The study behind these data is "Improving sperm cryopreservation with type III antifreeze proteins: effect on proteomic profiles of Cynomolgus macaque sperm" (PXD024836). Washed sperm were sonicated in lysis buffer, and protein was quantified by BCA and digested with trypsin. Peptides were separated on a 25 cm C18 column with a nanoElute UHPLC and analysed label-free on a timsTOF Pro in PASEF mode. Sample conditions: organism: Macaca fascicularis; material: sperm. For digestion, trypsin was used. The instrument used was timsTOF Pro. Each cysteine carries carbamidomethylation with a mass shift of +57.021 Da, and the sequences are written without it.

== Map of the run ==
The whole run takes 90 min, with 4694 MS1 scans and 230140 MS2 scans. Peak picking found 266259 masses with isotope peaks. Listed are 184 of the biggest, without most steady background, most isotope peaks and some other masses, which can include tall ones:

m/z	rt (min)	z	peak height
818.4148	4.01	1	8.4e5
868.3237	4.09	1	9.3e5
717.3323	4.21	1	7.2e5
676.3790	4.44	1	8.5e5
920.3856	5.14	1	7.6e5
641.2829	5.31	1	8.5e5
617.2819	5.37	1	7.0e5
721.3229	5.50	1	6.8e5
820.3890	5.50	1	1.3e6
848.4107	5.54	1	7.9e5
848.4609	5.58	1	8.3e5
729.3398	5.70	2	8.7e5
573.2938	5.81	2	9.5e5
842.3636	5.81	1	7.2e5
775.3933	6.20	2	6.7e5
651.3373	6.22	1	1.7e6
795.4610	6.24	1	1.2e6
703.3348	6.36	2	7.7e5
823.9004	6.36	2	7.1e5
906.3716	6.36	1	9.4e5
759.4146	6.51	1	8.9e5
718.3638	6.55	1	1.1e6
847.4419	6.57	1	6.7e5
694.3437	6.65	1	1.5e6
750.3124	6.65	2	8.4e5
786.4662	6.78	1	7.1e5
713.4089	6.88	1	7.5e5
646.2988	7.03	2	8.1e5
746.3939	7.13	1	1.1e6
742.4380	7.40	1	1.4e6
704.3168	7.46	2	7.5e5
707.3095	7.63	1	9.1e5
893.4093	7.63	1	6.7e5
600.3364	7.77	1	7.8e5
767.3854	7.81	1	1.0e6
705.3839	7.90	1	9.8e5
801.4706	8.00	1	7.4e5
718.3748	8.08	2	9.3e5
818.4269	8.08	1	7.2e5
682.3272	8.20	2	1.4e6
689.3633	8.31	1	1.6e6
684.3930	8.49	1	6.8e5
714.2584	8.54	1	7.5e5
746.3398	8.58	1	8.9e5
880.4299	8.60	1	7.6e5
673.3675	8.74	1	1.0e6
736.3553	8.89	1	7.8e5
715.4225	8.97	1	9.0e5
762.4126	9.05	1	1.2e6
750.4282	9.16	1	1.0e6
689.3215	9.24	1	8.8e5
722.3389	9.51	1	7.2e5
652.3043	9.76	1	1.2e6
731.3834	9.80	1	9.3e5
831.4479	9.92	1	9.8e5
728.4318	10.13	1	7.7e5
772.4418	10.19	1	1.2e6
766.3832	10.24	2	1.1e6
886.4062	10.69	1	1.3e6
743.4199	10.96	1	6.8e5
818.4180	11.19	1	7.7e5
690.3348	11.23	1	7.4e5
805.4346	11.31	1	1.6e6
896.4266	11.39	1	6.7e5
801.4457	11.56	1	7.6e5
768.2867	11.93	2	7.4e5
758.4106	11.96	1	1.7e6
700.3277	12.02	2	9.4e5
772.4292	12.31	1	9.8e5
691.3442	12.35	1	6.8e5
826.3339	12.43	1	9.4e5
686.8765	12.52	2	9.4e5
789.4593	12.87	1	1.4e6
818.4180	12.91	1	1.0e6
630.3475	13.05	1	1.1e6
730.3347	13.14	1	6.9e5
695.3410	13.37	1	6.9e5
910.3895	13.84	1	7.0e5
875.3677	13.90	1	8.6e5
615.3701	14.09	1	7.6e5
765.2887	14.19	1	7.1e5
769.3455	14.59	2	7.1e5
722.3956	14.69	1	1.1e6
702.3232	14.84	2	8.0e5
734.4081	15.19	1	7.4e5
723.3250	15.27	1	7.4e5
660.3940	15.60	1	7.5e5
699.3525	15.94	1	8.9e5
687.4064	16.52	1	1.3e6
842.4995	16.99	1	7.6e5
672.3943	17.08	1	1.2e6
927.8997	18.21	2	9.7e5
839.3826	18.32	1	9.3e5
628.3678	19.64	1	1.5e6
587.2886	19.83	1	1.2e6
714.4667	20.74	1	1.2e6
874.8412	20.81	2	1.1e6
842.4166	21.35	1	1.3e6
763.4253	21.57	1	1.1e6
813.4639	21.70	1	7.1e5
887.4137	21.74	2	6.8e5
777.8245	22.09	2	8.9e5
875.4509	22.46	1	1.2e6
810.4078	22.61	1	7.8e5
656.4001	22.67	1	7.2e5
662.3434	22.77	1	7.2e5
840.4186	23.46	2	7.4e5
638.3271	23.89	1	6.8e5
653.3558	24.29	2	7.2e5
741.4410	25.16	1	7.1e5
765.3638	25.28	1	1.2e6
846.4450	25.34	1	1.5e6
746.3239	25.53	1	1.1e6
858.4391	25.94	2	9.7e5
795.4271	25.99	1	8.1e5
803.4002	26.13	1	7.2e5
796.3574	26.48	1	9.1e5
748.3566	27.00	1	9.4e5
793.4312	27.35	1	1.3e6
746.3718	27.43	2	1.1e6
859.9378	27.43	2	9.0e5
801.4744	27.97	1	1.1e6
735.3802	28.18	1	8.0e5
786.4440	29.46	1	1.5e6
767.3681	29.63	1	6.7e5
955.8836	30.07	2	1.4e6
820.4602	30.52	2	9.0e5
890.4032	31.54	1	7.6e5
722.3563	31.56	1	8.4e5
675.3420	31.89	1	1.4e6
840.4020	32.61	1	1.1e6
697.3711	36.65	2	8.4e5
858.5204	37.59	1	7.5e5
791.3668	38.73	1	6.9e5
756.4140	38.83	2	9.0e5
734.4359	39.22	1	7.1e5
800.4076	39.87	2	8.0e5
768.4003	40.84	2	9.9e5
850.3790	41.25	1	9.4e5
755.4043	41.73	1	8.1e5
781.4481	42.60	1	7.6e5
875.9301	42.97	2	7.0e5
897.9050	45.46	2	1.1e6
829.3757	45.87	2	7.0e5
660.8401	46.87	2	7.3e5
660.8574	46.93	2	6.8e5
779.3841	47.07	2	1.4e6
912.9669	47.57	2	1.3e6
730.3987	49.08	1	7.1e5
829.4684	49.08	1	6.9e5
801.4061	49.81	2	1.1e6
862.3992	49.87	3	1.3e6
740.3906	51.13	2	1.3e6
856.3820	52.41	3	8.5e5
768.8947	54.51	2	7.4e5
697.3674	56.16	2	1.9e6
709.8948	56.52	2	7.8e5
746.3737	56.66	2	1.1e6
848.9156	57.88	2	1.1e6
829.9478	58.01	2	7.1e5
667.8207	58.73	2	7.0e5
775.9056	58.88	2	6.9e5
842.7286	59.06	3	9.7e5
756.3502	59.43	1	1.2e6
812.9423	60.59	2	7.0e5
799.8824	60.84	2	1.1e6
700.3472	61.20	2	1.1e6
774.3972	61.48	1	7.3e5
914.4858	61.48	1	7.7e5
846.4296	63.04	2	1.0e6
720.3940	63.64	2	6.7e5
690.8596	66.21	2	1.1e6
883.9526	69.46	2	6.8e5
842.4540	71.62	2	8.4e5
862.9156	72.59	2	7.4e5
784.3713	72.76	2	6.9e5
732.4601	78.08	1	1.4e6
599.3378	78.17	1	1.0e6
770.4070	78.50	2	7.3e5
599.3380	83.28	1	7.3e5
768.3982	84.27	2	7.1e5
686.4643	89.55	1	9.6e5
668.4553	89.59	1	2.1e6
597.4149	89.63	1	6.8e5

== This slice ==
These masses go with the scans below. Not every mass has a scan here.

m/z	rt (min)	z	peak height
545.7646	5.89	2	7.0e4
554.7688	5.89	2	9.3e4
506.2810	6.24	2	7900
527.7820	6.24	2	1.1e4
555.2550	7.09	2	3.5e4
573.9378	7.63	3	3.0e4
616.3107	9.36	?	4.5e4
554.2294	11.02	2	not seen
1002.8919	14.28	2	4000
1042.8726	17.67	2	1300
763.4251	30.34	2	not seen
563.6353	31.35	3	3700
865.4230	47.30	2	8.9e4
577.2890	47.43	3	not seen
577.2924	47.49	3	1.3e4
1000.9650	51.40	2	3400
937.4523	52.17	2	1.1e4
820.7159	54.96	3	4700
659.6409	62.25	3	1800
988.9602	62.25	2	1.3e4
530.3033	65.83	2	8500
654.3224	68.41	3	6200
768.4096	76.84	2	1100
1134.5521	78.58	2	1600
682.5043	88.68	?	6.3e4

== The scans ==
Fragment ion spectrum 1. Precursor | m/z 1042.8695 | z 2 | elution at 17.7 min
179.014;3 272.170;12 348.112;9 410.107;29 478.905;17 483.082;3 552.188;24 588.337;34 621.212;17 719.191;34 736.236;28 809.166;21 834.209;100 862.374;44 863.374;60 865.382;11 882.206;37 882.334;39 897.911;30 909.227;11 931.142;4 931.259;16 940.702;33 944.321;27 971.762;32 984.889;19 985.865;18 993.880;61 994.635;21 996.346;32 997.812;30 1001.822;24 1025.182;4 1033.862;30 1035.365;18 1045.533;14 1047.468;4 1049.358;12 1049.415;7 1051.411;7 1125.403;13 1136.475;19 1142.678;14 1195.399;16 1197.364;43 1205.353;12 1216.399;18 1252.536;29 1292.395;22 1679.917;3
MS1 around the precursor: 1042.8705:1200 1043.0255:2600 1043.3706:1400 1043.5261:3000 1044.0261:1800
Sequences that fit:
#1 DSAYDS(ph)DPEYSSCQQPR - 0.25
#2 something else - 0.75
Fragment annotation:
y2	272.170
b5	552.188
b6-98	621.212
b6	719.191
b7-98	736.236
b7	834.209
y7	862.374
b8	931.259
p-98(2+)	993.880
p-18(2+)	1033.862
b10-98	1125.403
y9-18	1136.475
b10-18	1205.353
b11-18	1292.395

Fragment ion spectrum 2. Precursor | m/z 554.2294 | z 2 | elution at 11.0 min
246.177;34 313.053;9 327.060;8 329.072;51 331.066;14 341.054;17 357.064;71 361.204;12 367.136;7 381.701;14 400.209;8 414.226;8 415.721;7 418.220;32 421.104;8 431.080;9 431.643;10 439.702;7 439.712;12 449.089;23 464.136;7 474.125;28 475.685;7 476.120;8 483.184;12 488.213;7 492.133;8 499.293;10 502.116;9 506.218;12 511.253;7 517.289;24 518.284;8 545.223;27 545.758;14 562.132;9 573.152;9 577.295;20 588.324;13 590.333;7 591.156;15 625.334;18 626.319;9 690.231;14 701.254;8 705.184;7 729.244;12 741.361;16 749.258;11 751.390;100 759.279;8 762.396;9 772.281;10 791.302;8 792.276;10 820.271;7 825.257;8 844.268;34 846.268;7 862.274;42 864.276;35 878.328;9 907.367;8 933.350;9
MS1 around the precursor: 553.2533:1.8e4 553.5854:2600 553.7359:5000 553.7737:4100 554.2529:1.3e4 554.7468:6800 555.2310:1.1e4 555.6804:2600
Sequences that fit: none found

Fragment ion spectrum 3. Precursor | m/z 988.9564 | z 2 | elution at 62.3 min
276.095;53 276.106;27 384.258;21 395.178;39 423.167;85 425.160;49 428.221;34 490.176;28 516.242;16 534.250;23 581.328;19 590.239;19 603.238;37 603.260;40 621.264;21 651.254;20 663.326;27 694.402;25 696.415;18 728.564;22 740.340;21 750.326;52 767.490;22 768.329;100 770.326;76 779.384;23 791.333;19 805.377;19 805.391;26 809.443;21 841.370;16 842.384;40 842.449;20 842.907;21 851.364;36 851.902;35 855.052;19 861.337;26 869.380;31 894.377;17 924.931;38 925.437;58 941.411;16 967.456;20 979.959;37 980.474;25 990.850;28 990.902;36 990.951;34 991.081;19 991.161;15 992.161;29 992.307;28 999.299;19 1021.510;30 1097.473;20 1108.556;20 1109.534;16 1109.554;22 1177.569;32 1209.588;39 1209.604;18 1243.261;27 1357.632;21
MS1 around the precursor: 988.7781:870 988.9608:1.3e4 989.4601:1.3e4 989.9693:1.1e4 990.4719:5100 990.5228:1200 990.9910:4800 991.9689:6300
Sequences that fit:
#1 GAM(ox)FPTFTSPDDLYTGIK - 0.99
Fragment annotation:
b3	276.106
b4	423.167
PTFTS internal	534.250
y5	581.328
b6-18	603.260
b6	621.264
y6	694.402
a7	740.340
b7-18	750.326
b7	768.329
b8-64	805.377
y7	809.443
y15-17(2+)	842.907
b8-18	851.364
b8	869.380
y16(2+)	924.931
y16(2+) 13C	925.437
p-18(2+)	979.959
p-17(2+)	980.474
y9	1021.510
y10	1108.556
y10 13C	1109.554
y11	1209.604

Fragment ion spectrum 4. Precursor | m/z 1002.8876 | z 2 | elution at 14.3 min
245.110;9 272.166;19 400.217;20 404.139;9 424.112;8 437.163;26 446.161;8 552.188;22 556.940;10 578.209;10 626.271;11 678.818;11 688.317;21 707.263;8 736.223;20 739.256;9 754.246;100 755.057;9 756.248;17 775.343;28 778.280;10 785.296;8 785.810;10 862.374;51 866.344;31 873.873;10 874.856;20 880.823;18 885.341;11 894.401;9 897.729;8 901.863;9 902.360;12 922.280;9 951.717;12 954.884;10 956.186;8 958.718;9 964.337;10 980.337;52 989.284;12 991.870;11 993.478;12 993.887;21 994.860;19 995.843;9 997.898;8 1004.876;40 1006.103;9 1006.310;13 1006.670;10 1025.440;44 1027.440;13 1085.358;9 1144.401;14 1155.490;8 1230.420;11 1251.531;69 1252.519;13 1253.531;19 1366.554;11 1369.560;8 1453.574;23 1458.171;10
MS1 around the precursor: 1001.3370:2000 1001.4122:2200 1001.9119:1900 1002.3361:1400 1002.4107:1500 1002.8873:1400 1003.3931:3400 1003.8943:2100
Sequences that fit:
#1 DSAYDSDPEYSSCQQPR - 0.99
Fragment annotation:
y2	272.166
b4	437.163
b5	552.188
y10(2+)	626.271
y5	688.317
b7	754.246
y6	775.343
y7	862.374
y14(2+)	866.344
y15(2+)	901.863
y15(2+) 13C	902.360
b9	980.337
p-18(2+)	993.887
y8	1025.440
b11	1230.420
y10	1251.531
y11	1366.554
y12	1453.574

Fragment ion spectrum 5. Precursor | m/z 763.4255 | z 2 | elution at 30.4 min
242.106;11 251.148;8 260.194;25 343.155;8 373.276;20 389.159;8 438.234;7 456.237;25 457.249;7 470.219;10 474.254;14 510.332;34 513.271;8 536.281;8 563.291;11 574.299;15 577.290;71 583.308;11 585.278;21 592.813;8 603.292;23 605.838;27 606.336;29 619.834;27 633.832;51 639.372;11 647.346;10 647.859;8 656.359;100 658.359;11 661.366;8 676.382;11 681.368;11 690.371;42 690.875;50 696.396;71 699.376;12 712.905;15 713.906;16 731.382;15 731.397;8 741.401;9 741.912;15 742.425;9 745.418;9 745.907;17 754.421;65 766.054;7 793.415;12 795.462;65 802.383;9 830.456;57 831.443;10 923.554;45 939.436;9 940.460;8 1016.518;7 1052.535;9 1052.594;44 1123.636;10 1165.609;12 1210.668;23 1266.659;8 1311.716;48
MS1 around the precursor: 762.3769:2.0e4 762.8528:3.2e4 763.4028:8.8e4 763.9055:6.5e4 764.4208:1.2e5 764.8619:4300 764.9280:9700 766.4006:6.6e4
Sequences that fit:
#1 TLTSAEKVGEHILK - 0.99
Fragment annotation:
HI internal	251.148
y2	260.194
y3	373.276
b5-18	456.237
b5	474.254
y4	510.332
b11(2+)	577.290
b6-18	585.278
b6	603.292
y11(2+)	605.838
y11(2+) 13C	606.336
b12(2+)	633.832
y5	639.372
y12-18(2+)	647.346
y12(2+)	656.359
b13-18(2+)	681.368
b13(2+)	690.371
b13(2+) 13C	690.875
y6	696.396
y13(2+)	712.905
b7	731.397
p-18(2+)	754.421
y7	795.462
b8	830.456
y8	923.554
b10	1016.518
y9	1052.594
y10	1123.636
y11	1210.668
b12	1266.659
y12	1311.716

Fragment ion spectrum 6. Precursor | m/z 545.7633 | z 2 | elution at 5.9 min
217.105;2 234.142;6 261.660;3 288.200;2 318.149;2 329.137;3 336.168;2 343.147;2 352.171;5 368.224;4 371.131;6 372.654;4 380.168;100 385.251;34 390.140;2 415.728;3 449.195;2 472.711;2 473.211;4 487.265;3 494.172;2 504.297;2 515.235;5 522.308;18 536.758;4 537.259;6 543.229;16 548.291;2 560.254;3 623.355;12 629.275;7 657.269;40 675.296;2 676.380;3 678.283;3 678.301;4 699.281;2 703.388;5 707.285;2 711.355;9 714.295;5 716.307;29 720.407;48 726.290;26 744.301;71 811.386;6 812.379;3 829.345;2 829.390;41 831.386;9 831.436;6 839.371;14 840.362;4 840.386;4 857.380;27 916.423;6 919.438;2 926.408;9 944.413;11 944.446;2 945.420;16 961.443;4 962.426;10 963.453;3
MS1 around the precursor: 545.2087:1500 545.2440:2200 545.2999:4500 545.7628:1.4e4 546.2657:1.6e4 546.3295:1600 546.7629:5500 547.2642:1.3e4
Sequences that fit: no reliable match

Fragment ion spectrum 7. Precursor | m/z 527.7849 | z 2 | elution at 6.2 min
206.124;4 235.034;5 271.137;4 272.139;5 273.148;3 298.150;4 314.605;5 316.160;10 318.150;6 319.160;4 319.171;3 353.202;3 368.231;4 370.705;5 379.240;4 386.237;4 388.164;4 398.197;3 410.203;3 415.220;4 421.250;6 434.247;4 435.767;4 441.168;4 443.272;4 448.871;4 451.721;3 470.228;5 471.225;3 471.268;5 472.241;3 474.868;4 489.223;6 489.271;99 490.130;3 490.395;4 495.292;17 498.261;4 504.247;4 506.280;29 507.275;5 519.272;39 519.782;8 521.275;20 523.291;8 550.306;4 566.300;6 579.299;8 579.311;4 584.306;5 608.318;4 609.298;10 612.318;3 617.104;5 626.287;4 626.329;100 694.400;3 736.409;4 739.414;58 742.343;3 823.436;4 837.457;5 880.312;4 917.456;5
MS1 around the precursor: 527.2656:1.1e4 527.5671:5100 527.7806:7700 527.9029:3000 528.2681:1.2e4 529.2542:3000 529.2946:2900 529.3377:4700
Sequences that fit:
#1 SGK(carb)LHGLSGR - 0.85
#2 something else - 0.15
Fragment annotation:
b3-18	298.150
b3	316.160
y3	319.171
y4-17	415.220
LHGL internal	421.250
y5-18	471.268
y5-17	472.241
y5	489.271
p-17(2+)	519.272
b5	566.300
y6-18	608.318
y6-17	609.298
y6	626.329
b7	736.409
y7	739.414
b8	823.436

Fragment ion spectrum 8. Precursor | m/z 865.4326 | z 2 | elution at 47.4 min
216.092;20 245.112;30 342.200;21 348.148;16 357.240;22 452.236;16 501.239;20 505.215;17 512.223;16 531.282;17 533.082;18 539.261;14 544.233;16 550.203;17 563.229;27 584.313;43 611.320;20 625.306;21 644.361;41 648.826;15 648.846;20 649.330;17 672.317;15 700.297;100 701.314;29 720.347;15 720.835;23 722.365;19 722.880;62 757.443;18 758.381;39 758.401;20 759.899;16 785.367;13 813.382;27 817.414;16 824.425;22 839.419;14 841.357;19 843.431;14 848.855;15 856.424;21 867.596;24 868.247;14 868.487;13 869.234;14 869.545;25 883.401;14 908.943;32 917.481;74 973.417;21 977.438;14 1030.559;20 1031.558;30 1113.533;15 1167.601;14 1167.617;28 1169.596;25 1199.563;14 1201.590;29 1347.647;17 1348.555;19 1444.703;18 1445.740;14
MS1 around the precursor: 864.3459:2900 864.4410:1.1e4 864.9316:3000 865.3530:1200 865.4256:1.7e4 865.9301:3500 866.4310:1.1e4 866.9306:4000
Sequences that fit:
#1 SQAFEHLCLLQEVR - 0.99
Fragment annotation:
b2	216.092
y4	531.282
y9(2+)	584.313
y5	644.361
y10(2+)	648.826
y10(2+) 13C	649.330
b6	700.297
y11(2+)	722.365
y6	757.443
b7	813.382
p-18(2+)	856.424
y7	917.481
b8	973.417
y8	1030.559
y9	1167.617
b10	1199.563

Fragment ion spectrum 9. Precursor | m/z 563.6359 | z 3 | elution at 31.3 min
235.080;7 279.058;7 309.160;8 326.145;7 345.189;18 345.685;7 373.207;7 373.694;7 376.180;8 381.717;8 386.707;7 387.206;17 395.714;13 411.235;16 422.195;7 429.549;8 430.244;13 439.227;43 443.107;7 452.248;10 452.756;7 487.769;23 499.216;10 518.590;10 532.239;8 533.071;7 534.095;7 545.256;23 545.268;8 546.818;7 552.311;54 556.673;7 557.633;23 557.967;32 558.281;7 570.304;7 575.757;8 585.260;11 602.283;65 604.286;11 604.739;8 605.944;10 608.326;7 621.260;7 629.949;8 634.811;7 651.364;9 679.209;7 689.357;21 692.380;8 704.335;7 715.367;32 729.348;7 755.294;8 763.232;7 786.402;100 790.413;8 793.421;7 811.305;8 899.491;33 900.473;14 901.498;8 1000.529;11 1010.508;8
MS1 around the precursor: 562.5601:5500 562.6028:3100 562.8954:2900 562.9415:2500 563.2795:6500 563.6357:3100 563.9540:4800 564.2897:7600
Sequences that fit:
#1 QS(-h2o)GAIIHTIALGPSADR - 0.75
#2 something else - 0.25
Fragment annotation:
b4	326.145
b7(2+)	345.189
b8-18(2+)	386.707
b8-17(2+)	387.206
b8(2+)	395.714
a5	411.235
b5-17	422.195
b5	439.227
b9(2+)	452.248
b10(2+)	487.769
y5	545.268
b6	552.311
p-18(3+)	557.633
p-17(3+)	557.967
y6-17	585.260
y6	602.283
b7	689.357
y7	715.367
y8	786.402
b8	790.413
y9	899.491
y10	1000.529

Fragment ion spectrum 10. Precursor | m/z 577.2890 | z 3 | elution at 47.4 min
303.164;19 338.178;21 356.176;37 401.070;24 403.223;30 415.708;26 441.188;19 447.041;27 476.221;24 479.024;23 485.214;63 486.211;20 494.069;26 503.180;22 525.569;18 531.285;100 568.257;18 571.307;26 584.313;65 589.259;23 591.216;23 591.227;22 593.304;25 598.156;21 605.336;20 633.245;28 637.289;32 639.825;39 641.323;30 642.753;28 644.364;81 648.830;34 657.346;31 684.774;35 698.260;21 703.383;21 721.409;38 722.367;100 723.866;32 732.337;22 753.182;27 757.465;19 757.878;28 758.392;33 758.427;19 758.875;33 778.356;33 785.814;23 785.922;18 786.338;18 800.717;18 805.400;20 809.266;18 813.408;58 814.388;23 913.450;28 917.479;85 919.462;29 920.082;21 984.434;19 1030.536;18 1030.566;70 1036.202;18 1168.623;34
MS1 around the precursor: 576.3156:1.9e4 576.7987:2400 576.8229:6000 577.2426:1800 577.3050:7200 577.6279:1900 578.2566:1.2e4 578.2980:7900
The same neutral mass as scan 8, in a different charge state and at about the same time. The peaks in common include scan 8's y4, y5, y7, y8, y9(2+), y10(2+) and y11(2+).
Sequences that fit:
#1 SQAFEHLCLLQEVR - 0.99
Fragment annotation:
y3	403.223
y4	531.285
y9(2+)	584.313
y10-18(2+)	639.825
y5	644.364
y10(2+)	648.830
y11(2+)	722.367
y6	757.465
y12(2+)	757.878
y13-17(2+)	813.408
y7	917.479
y8	1030.566

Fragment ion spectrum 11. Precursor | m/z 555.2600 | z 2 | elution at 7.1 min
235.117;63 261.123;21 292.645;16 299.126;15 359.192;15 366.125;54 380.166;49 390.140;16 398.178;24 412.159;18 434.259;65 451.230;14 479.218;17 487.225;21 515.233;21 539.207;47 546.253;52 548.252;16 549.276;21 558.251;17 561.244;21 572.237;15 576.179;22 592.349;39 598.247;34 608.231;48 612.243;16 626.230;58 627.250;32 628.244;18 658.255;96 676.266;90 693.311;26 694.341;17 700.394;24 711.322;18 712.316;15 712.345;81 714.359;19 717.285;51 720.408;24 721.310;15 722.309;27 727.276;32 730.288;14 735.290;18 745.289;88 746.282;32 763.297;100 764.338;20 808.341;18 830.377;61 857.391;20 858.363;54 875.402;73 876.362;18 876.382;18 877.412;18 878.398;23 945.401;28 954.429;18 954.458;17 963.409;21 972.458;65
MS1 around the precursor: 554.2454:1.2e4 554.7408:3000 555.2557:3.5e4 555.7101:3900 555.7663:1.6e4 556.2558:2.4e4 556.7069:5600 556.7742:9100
Sequences that fit:
#1 HPYYN(deam)SISK - 0.99
Fragment annotation:
b2	235.117
PY internal	261.123
YN(deam)S internal	366.125
b3-18	380.166
b3	398.178
y4	434.259
PYYN(deam) internal	539.207
p-18(2+)	546.253
y5	549.276
b4	561.244
b5-18	658.255
b5	676.266
y6-18	694.341
y6	712.345
b6-18	745.289
b6	763.297
y7-18	857.391
b7-18	858.363
y7	875.402
b7	876.382
b8-18	945.401
y8-18	954.458
b8	963.409
y8	972.458

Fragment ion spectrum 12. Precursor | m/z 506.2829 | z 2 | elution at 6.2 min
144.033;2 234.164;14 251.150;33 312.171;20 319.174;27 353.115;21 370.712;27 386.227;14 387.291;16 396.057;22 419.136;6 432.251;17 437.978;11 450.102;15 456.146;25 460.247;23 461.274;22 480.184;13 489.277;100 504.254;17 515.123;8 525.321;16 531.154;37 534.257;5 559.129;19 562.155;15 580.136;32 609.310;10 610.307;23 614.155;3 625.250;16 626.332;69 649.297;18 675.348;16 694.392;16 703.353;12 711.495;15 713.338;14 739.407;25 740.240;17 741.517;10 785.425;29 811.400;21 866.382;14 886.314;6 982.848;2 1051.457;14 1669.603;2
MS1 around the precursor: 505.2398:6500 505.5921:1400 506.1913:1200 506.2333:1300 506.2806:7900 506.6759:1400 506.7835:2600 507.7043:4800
Against scan 7, this peptide measures about 43.00 Da lighter. The peaks in common include that scan's y3, y5, y6 and y7.
Sequences that fit:
#1 SGKLHGLSGR - 0.99
Fragment annotation:
y3	319.174
y4	432.251
y5	489.277
y6-17	609.310
y6	626.332
y7	739.407

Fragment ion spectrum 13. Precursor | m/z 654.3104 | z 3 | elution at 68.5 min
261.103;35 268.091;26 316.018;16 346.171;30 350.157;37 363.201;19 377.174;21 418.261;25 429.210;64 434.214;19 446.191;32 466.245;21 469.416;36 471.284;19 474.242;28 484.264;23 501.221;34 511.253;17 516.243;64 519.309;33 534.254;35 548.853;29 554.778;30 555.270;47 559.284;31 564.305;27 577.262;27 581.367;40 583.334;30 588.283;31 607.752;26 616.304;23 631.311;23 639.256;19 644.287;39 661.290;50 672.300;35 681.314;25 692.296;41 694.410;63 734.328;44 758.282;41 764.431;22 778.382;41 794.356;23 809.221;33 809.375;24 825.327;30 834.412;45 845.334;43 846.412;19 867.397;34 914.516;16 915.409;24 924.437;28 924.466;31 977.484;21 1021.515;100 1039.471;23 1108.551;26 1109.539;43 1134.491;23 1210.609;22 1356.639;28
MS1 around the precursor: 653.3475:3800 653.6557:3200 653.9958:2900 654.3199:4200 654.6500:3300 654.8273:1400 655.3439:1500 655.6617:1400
Against scan 3, this peptide measures about 15.99 Da lighter. Shared peaks include scan 3's y6, y9 and y10.
Sequences that fit:
#1 GAMFPTFTSPDDLYTGIK - 0.90
Fragment annotation:
y4	418.261
y10(2+)	554.778
y5-17	564.305
y6	694.410
b7-18	734.328
y8	924.466
y9	1021.515
y10	1108.551
b11-18	1134.491

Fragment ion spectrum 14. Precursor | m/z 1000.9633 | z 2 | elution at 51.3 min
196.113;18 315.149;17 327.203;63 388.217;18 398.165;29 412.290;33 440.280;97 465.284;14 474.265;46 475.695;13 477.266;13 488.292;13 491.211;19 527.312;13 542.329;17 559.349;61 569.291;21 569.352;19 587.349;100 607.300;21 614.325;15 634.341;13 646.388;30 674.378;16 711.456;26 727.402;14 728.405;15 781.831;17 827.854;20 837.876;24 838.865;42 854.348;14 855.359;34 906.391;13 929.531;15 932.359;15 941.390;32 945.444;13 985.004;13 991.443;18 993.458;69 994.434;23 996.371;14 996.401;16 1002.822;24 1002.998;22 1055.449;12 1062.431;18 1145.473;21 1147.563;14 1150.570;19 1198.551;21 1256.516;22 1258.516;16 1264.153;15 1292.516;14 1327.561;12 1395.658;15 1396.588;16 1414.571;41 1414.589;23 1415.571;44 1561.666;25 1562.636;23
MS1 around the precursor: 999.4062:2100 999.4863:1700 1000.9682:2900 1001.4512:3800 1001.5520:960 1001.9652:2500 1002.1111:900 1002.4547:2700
Sequences that fit:
#1 GGLVLFSANSNSSCMELSK - 0.90
Fragment annotation:
b4	327.203
a5	412.290
b5	440.280
b6-18	569.352
b6	587.349
y5	607.300
a7	646.388
b7	674.378
b8-18	727.402
y15(2+)	837.876
y8	941.390
y9	1055.449
b12	1147.563
y11	1256.516
y12	1327.561
y13-18	1396.588
y13	1414.589
y14	1561.666

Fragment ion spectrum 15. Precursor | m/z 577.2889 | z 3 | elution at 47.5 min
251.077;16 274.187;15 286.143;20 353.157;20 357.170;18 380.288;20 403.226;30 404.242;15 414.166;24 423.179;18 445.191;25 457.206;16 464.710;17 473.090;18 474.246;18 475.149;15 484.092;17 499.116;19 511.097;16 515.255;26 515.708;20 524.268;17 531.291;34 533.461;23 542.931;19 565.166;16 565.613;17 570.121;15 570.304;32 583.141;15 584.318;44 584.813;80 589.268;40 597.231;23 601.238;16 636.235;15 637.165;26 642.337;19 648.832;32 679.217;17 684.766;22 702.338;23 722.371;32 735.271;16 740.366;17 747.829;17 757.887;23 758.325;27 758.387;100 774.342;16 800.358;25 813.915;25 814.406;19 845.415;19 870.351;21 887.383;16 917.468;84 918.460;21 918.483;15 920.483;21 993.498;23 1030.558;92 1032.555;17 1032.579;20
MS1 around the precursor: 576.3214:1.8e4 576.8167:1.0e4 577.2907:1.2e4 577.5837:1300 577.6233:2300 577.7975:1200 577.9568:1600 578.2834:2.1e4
Same precursor as scan 10 and at about the same time. The peaks in common include scan 10's y3, y4, y7, y8, y9(2+), y10(2+), y11(2+) and y12(2+).
Sequences that fit:
#1 SQAFEHLCLLQEVR - 0.99
Fragment annotation:
y2	274.187
y3	403.226
y4	531.291
y9(2+)	584.318
y10(2+)	648.832
y11(2+)	722.371
y12(2+)	757.887
y7	917.468
y8	1030.558

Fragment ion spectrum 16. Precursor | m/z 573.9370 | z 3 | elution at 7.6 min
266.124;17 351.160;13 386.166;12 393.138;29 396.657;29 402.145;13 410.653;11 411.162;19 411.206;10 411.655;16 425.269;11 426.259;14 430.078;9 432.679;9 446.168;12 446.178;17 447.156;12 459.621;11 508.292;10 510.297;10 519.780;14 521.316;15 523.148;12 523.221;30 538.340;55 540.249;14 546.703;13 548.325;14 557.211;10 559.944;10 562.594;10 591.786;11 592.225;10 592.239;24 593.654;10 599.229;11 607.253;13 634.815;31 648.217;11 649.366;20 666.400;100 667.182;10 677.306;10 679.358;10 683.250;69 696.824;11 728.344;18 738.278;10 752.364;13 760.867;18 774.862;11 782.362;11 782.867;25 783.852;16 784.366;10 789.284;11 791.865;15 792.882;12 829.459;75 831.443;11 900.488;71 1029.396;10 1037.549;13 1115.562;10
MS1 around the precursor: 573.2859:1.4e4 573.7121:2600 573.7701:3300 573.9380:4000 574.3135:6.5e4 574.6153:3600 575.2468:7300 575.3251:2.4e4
Sequences that fit:
#1 HQADACHAYQIIHR - 0.99
Fragment annotation:
b2	266.124
QADA internal	386.166
b7-17(2+)	402.145
b7(2+)	410.653
b8(2+)	446.178
y4-17	521.316
b5	523.221
y4	538.340
y10(2+)	634.815
y5-17	649.366
y5	666.400
b6	683.250
y13-18(2+)	782.867
y13(2+)	791.865
y6	829.459
y7	900.488
y8	1037.549

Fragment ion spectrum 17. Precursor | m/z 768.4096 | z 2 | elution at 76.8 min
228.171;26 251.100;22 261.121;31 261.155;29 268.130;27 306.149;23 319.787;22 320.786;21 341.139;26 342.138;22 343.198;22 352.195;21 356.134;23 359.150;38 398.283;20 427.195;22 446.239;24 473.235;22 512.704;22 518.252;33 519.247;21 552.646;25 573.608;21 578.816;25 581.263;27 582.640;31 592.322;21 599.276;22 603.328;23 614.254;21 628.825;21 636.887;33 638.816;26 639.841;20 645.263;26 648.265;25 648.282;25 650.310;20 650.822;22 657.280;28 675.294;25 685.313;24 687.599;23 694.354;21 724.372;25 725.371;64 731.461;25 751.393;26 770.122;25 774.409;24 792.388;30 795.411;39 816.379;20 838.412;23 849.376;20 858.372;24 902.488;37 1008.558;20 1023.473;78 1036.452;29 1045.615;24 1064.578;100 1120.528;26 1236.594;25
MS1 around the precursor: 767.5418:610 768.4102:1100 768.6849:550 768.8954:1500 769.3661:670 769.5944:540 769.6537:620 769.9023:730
Sequences that fit:
#1 ETQLGIVAPFWFK - 0.45
#2 something else - 0.55
Fragment annotation:
b3-18	341.139
b3	359.150
y5	724.372
y6	795.411
y9	1064.578

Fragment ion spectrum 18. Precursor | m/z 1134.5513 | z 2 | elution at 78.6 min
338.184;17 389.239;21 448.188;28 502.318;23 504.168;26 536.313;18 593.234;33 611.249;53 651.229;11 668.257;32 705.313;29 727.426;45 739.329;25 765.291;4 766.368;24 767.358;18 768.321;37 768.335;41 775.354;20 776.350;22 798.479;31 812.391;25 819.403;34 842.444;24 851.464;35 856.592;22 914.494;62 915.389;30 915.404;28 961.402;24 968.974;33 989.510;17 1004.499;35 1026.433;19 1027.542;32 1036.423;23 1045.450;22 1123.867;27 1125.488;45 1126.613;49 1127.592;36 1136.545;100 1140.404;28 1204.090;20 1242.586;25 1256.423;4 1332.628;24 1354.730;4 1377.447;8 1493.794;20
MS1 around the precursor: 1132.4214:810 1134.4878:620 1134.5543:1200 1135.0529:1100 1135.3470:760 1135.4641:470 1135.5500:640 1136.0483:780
Sequences that fit:
#1 FNADYGVFEVVNDAPQLLEK - 0.99
Fragment annotation:
y3	389.239
b4	448.188
y4	502.318
b5-18	593.234
b5	611.249
b6-17	651.229
b6	668.257
y6	727.426
y7	798.479
b9-17	1026.433
y9	1027.542
b10-17	1125.488
y10	1126.613
y12	1354.730

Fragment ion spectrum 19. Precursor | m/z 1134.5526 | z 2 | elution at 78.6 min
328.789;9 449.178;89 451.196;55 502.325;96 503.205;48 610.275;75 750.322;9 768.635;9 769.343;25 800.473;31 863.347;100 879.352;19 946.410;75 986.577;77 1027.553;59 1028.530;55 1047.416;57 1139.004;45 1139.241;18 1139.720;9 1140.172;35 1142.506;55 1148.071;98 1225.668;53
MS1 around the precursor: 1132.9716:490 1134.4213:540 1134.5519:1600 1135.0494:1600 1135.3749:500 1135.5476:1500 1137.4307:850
Sequences that fit:
#1 FNADYGVFEVVNDAPQLLEK - 0.60
#2 something else - 0.40
Fragment annotation:
y4	502.325
b7-17	750.322
y9	1027.553
b10	1142.506
y11	1225.668

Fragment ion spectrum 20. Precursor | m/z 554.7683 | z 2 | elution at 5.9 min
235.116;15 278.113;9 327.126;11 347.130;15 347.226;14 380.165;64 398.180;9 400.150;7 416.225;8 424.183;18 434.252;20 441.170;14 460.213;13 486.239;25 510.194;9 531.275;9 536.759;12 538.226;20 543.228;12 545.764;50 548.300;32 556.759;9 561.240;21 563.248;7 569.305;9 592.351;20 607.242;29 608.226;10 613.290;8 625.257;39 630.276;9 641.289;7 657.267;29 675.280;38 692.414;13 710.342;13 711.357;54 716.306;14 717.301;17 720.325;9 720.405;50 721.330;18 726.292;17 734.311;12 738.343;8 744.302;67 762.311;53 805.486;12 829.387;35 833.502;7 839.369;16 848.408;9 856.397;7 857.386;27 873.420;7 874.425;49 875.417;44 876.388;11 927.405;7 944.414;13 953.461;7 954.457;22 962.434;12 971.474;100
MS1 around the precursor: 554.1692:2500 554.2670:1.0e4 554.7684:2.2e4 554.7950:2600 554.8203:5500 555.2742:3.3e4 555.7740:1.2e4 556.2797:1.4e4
Relative to scan 11, this peptide measures about 0.98 Da lighter. The peaks in common include that scan's b2, b3, b4 and y4. Moved by the same mass: scan 11's b5 to 675.280, b6 to 762.311, b8 to 962.434, y5 to 548.300, y6 to 711.357.
Sequences that fit:
#1 HPYYNSISK - 0.99
Fragment annotation:
b2	235.116
y3	347.226
b3-18	380.165
b3	398.180
PYY internal	424.183
y4	434.252
YYN internal	441.170
y8(2+)	486.239
y5-17	531.275
PYYN internal	538.226
b4-18	543.228
p-18(2+)	545.764
y5	548.300
b4	561.240
PYYNS internal	625.257
b5-18	657.267
b5	675.280
y6	711.357
PYYNSI internal	738.343
b6-18	744.302
b6	762.311
y7-18	856.397
b7-18	857.386
y7	874.425
b8-18	944.414
y8-18	953.461
y8-17	954.457
b8	962.434
y8	971.474

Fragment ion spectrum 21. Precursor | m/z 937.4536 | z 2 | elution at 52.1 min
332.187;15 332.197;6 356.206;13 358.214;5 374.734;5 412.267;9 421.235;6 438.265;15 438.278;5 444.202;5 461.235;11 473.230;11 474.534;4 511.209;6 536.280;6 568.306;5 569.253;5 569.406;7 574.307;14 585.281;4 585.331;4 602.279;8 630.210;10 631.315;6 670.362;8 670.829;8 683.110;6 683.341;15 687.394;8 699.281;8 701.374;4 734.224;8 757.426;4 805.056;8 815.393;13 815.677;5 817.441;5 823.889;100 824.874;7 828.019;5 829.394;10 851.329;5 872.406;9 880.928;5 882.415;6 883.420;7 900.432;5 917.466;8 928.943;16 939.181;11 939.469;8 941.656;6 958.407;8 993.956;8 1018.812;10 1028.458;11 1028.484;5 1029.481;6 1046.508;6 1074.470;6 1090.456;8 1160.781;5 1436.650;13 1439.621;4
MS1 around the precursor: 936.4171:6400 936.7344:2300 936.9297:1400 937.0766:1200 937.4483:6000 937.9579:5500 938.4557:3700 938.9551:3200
Sequences that fit:
#1 INPIFDENDELIENAK - 0.99
Fragment annotation:
y3	332.197
b4-17	421.235
b4	438.265
y4-17	444.202
y4	461.235
b5-17	568.306
y5	574.307
b5	585.331
PIFDE internal	602.279
y6-17	670.362
b6-17	683.341
y6	687.394
y14-17(2+)	815.393
y14(2+)	823.889
b7	829.394
y15-17(2+)	872.406
y15(2+)	880.928
p-17(2+)	928.943
y9-17	1028.484
y9-17 13C	1029.481
y12	1436.650

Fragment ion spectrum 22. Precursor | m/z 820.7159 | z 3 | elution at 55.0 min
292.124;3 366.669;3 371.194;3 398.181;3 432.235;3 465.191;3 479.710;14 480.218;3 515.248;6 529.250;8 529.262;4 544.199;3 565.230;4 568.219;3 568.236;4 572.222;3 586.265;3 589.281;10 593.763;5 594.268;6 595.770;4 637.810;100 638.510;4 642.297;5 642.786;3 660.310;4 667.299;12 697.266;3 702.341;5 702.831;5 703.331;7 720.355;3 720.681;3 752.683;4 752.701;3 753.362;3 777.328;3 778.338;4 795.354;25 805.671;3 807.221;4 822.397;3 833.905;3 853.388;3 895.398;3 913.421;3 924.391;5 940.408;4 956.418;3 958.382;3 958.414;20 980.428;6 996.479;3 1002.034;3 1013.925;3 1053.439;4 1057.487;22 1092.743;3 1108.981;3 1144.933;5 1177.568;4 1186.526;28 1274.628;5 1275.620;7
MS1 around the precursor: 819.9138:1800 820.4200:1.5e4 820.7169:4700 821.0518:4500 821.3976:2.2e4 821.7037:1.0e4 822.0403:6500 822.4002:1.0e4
Sequences that fit:
#1 ESVHDVQYVEPPFDDSIADIGK - 0.90
Fragment annotation:
b7(2+)	398.181
y4	432.235
b8(2+)	479.710
HDVQ internal	480.218
b9(2+)	529.250
b5	568.236
y11(2+)	589.281
b10(2+)	593.763
b10(2+) 13C	594.268
y12(2+)	637.810
b11(2+)	642.297
b6	667.299
y13(2+)	702.341
b7-17	778.338
b7	795.354
b8-18	940.408
b8	958.414
b9	1057.487
y11	1177.568
b10	1186.526
y12	1274.628

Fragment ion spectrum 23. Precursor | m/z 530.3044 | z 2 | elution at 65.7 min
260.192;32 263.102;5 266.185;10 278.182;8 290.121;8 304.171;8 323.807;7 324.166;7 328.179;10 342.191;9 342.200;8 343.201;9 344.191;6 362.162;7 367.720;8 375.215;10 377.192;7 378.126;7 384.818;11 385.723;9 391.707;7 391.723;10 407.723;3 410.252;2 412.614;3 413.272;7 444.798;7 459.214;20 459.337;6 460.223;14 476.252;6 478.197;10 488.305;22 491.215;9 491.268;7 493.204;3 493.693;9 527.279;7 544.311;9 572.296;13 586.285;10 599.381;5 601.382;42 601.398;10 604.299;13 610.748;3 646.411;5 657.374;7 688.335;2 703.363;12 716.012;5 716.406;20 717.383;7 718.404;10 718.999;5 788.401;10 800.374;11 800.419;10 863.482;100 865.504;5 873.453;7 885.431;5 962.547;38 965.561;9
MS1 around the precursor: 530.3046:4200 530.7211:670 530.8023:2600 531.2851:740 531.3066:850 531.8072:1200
Sequences that fit:
#1 PVFDLLDLK - 0.99
Fragment annotation:
y2	260.192
DLL internal	342.200
b3	344.191
y3	375.215
b4	459.214
y4	488.305
a5	544.311
b5	572.296
y5	601.398
y6	716.406
b7	800.419
y7	863.482
y8	962.547

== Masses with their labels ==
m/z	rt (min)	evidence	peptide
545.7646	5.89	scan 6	unassigned
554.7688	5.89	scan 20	HPYYNSISK
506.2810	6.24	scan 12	SGKLHGLSGR
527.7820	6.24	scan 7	SGK(carb)LHGLSGR
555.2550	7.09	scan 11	HPYYN(deam)SISK
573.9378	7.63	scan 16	HQADACHAYQIIHR
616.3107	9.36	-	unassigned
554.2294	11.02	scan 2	unassigned
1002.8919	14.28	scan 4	DSAYDSDPEYSSCQQPR
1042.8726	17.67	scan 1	DSAYDS(ph)DPEYSSCQQPR (only a guess)
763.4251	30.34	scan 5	TLTSAEKVGEHILK
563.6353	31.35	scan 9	QS(-h2o)GAIIHTIALGPSADR (uncertain)
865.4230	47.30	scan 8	SQAFEHLCLLQEVR
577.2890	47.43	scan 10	SQAFEHLCLLQEVR
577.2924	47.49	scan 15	SQAFEHLCLLQEVR
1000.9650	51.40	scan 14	GGLVLFSANSNSSCMELSK
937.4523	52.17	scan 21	INPIFDENDELIENAK
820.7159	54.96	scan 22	ESVHDVQYVEPPFDDSIADIGK
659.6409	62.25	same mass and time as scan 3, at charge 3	GAM(ox)FPTFTSPDDLYTGIK
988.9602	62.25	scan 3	GAM(ox)FPTFTSPDDLYTGIK
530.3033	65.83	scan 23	PVFDLLDLK
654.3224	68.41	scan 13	GAMFPTFTSPDDLYTGIK
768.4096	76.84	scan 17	ETQLGIVAPFWFK (only a guess)
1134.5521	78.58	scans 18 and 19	FNADYGVFEVVNDAPQLLEK
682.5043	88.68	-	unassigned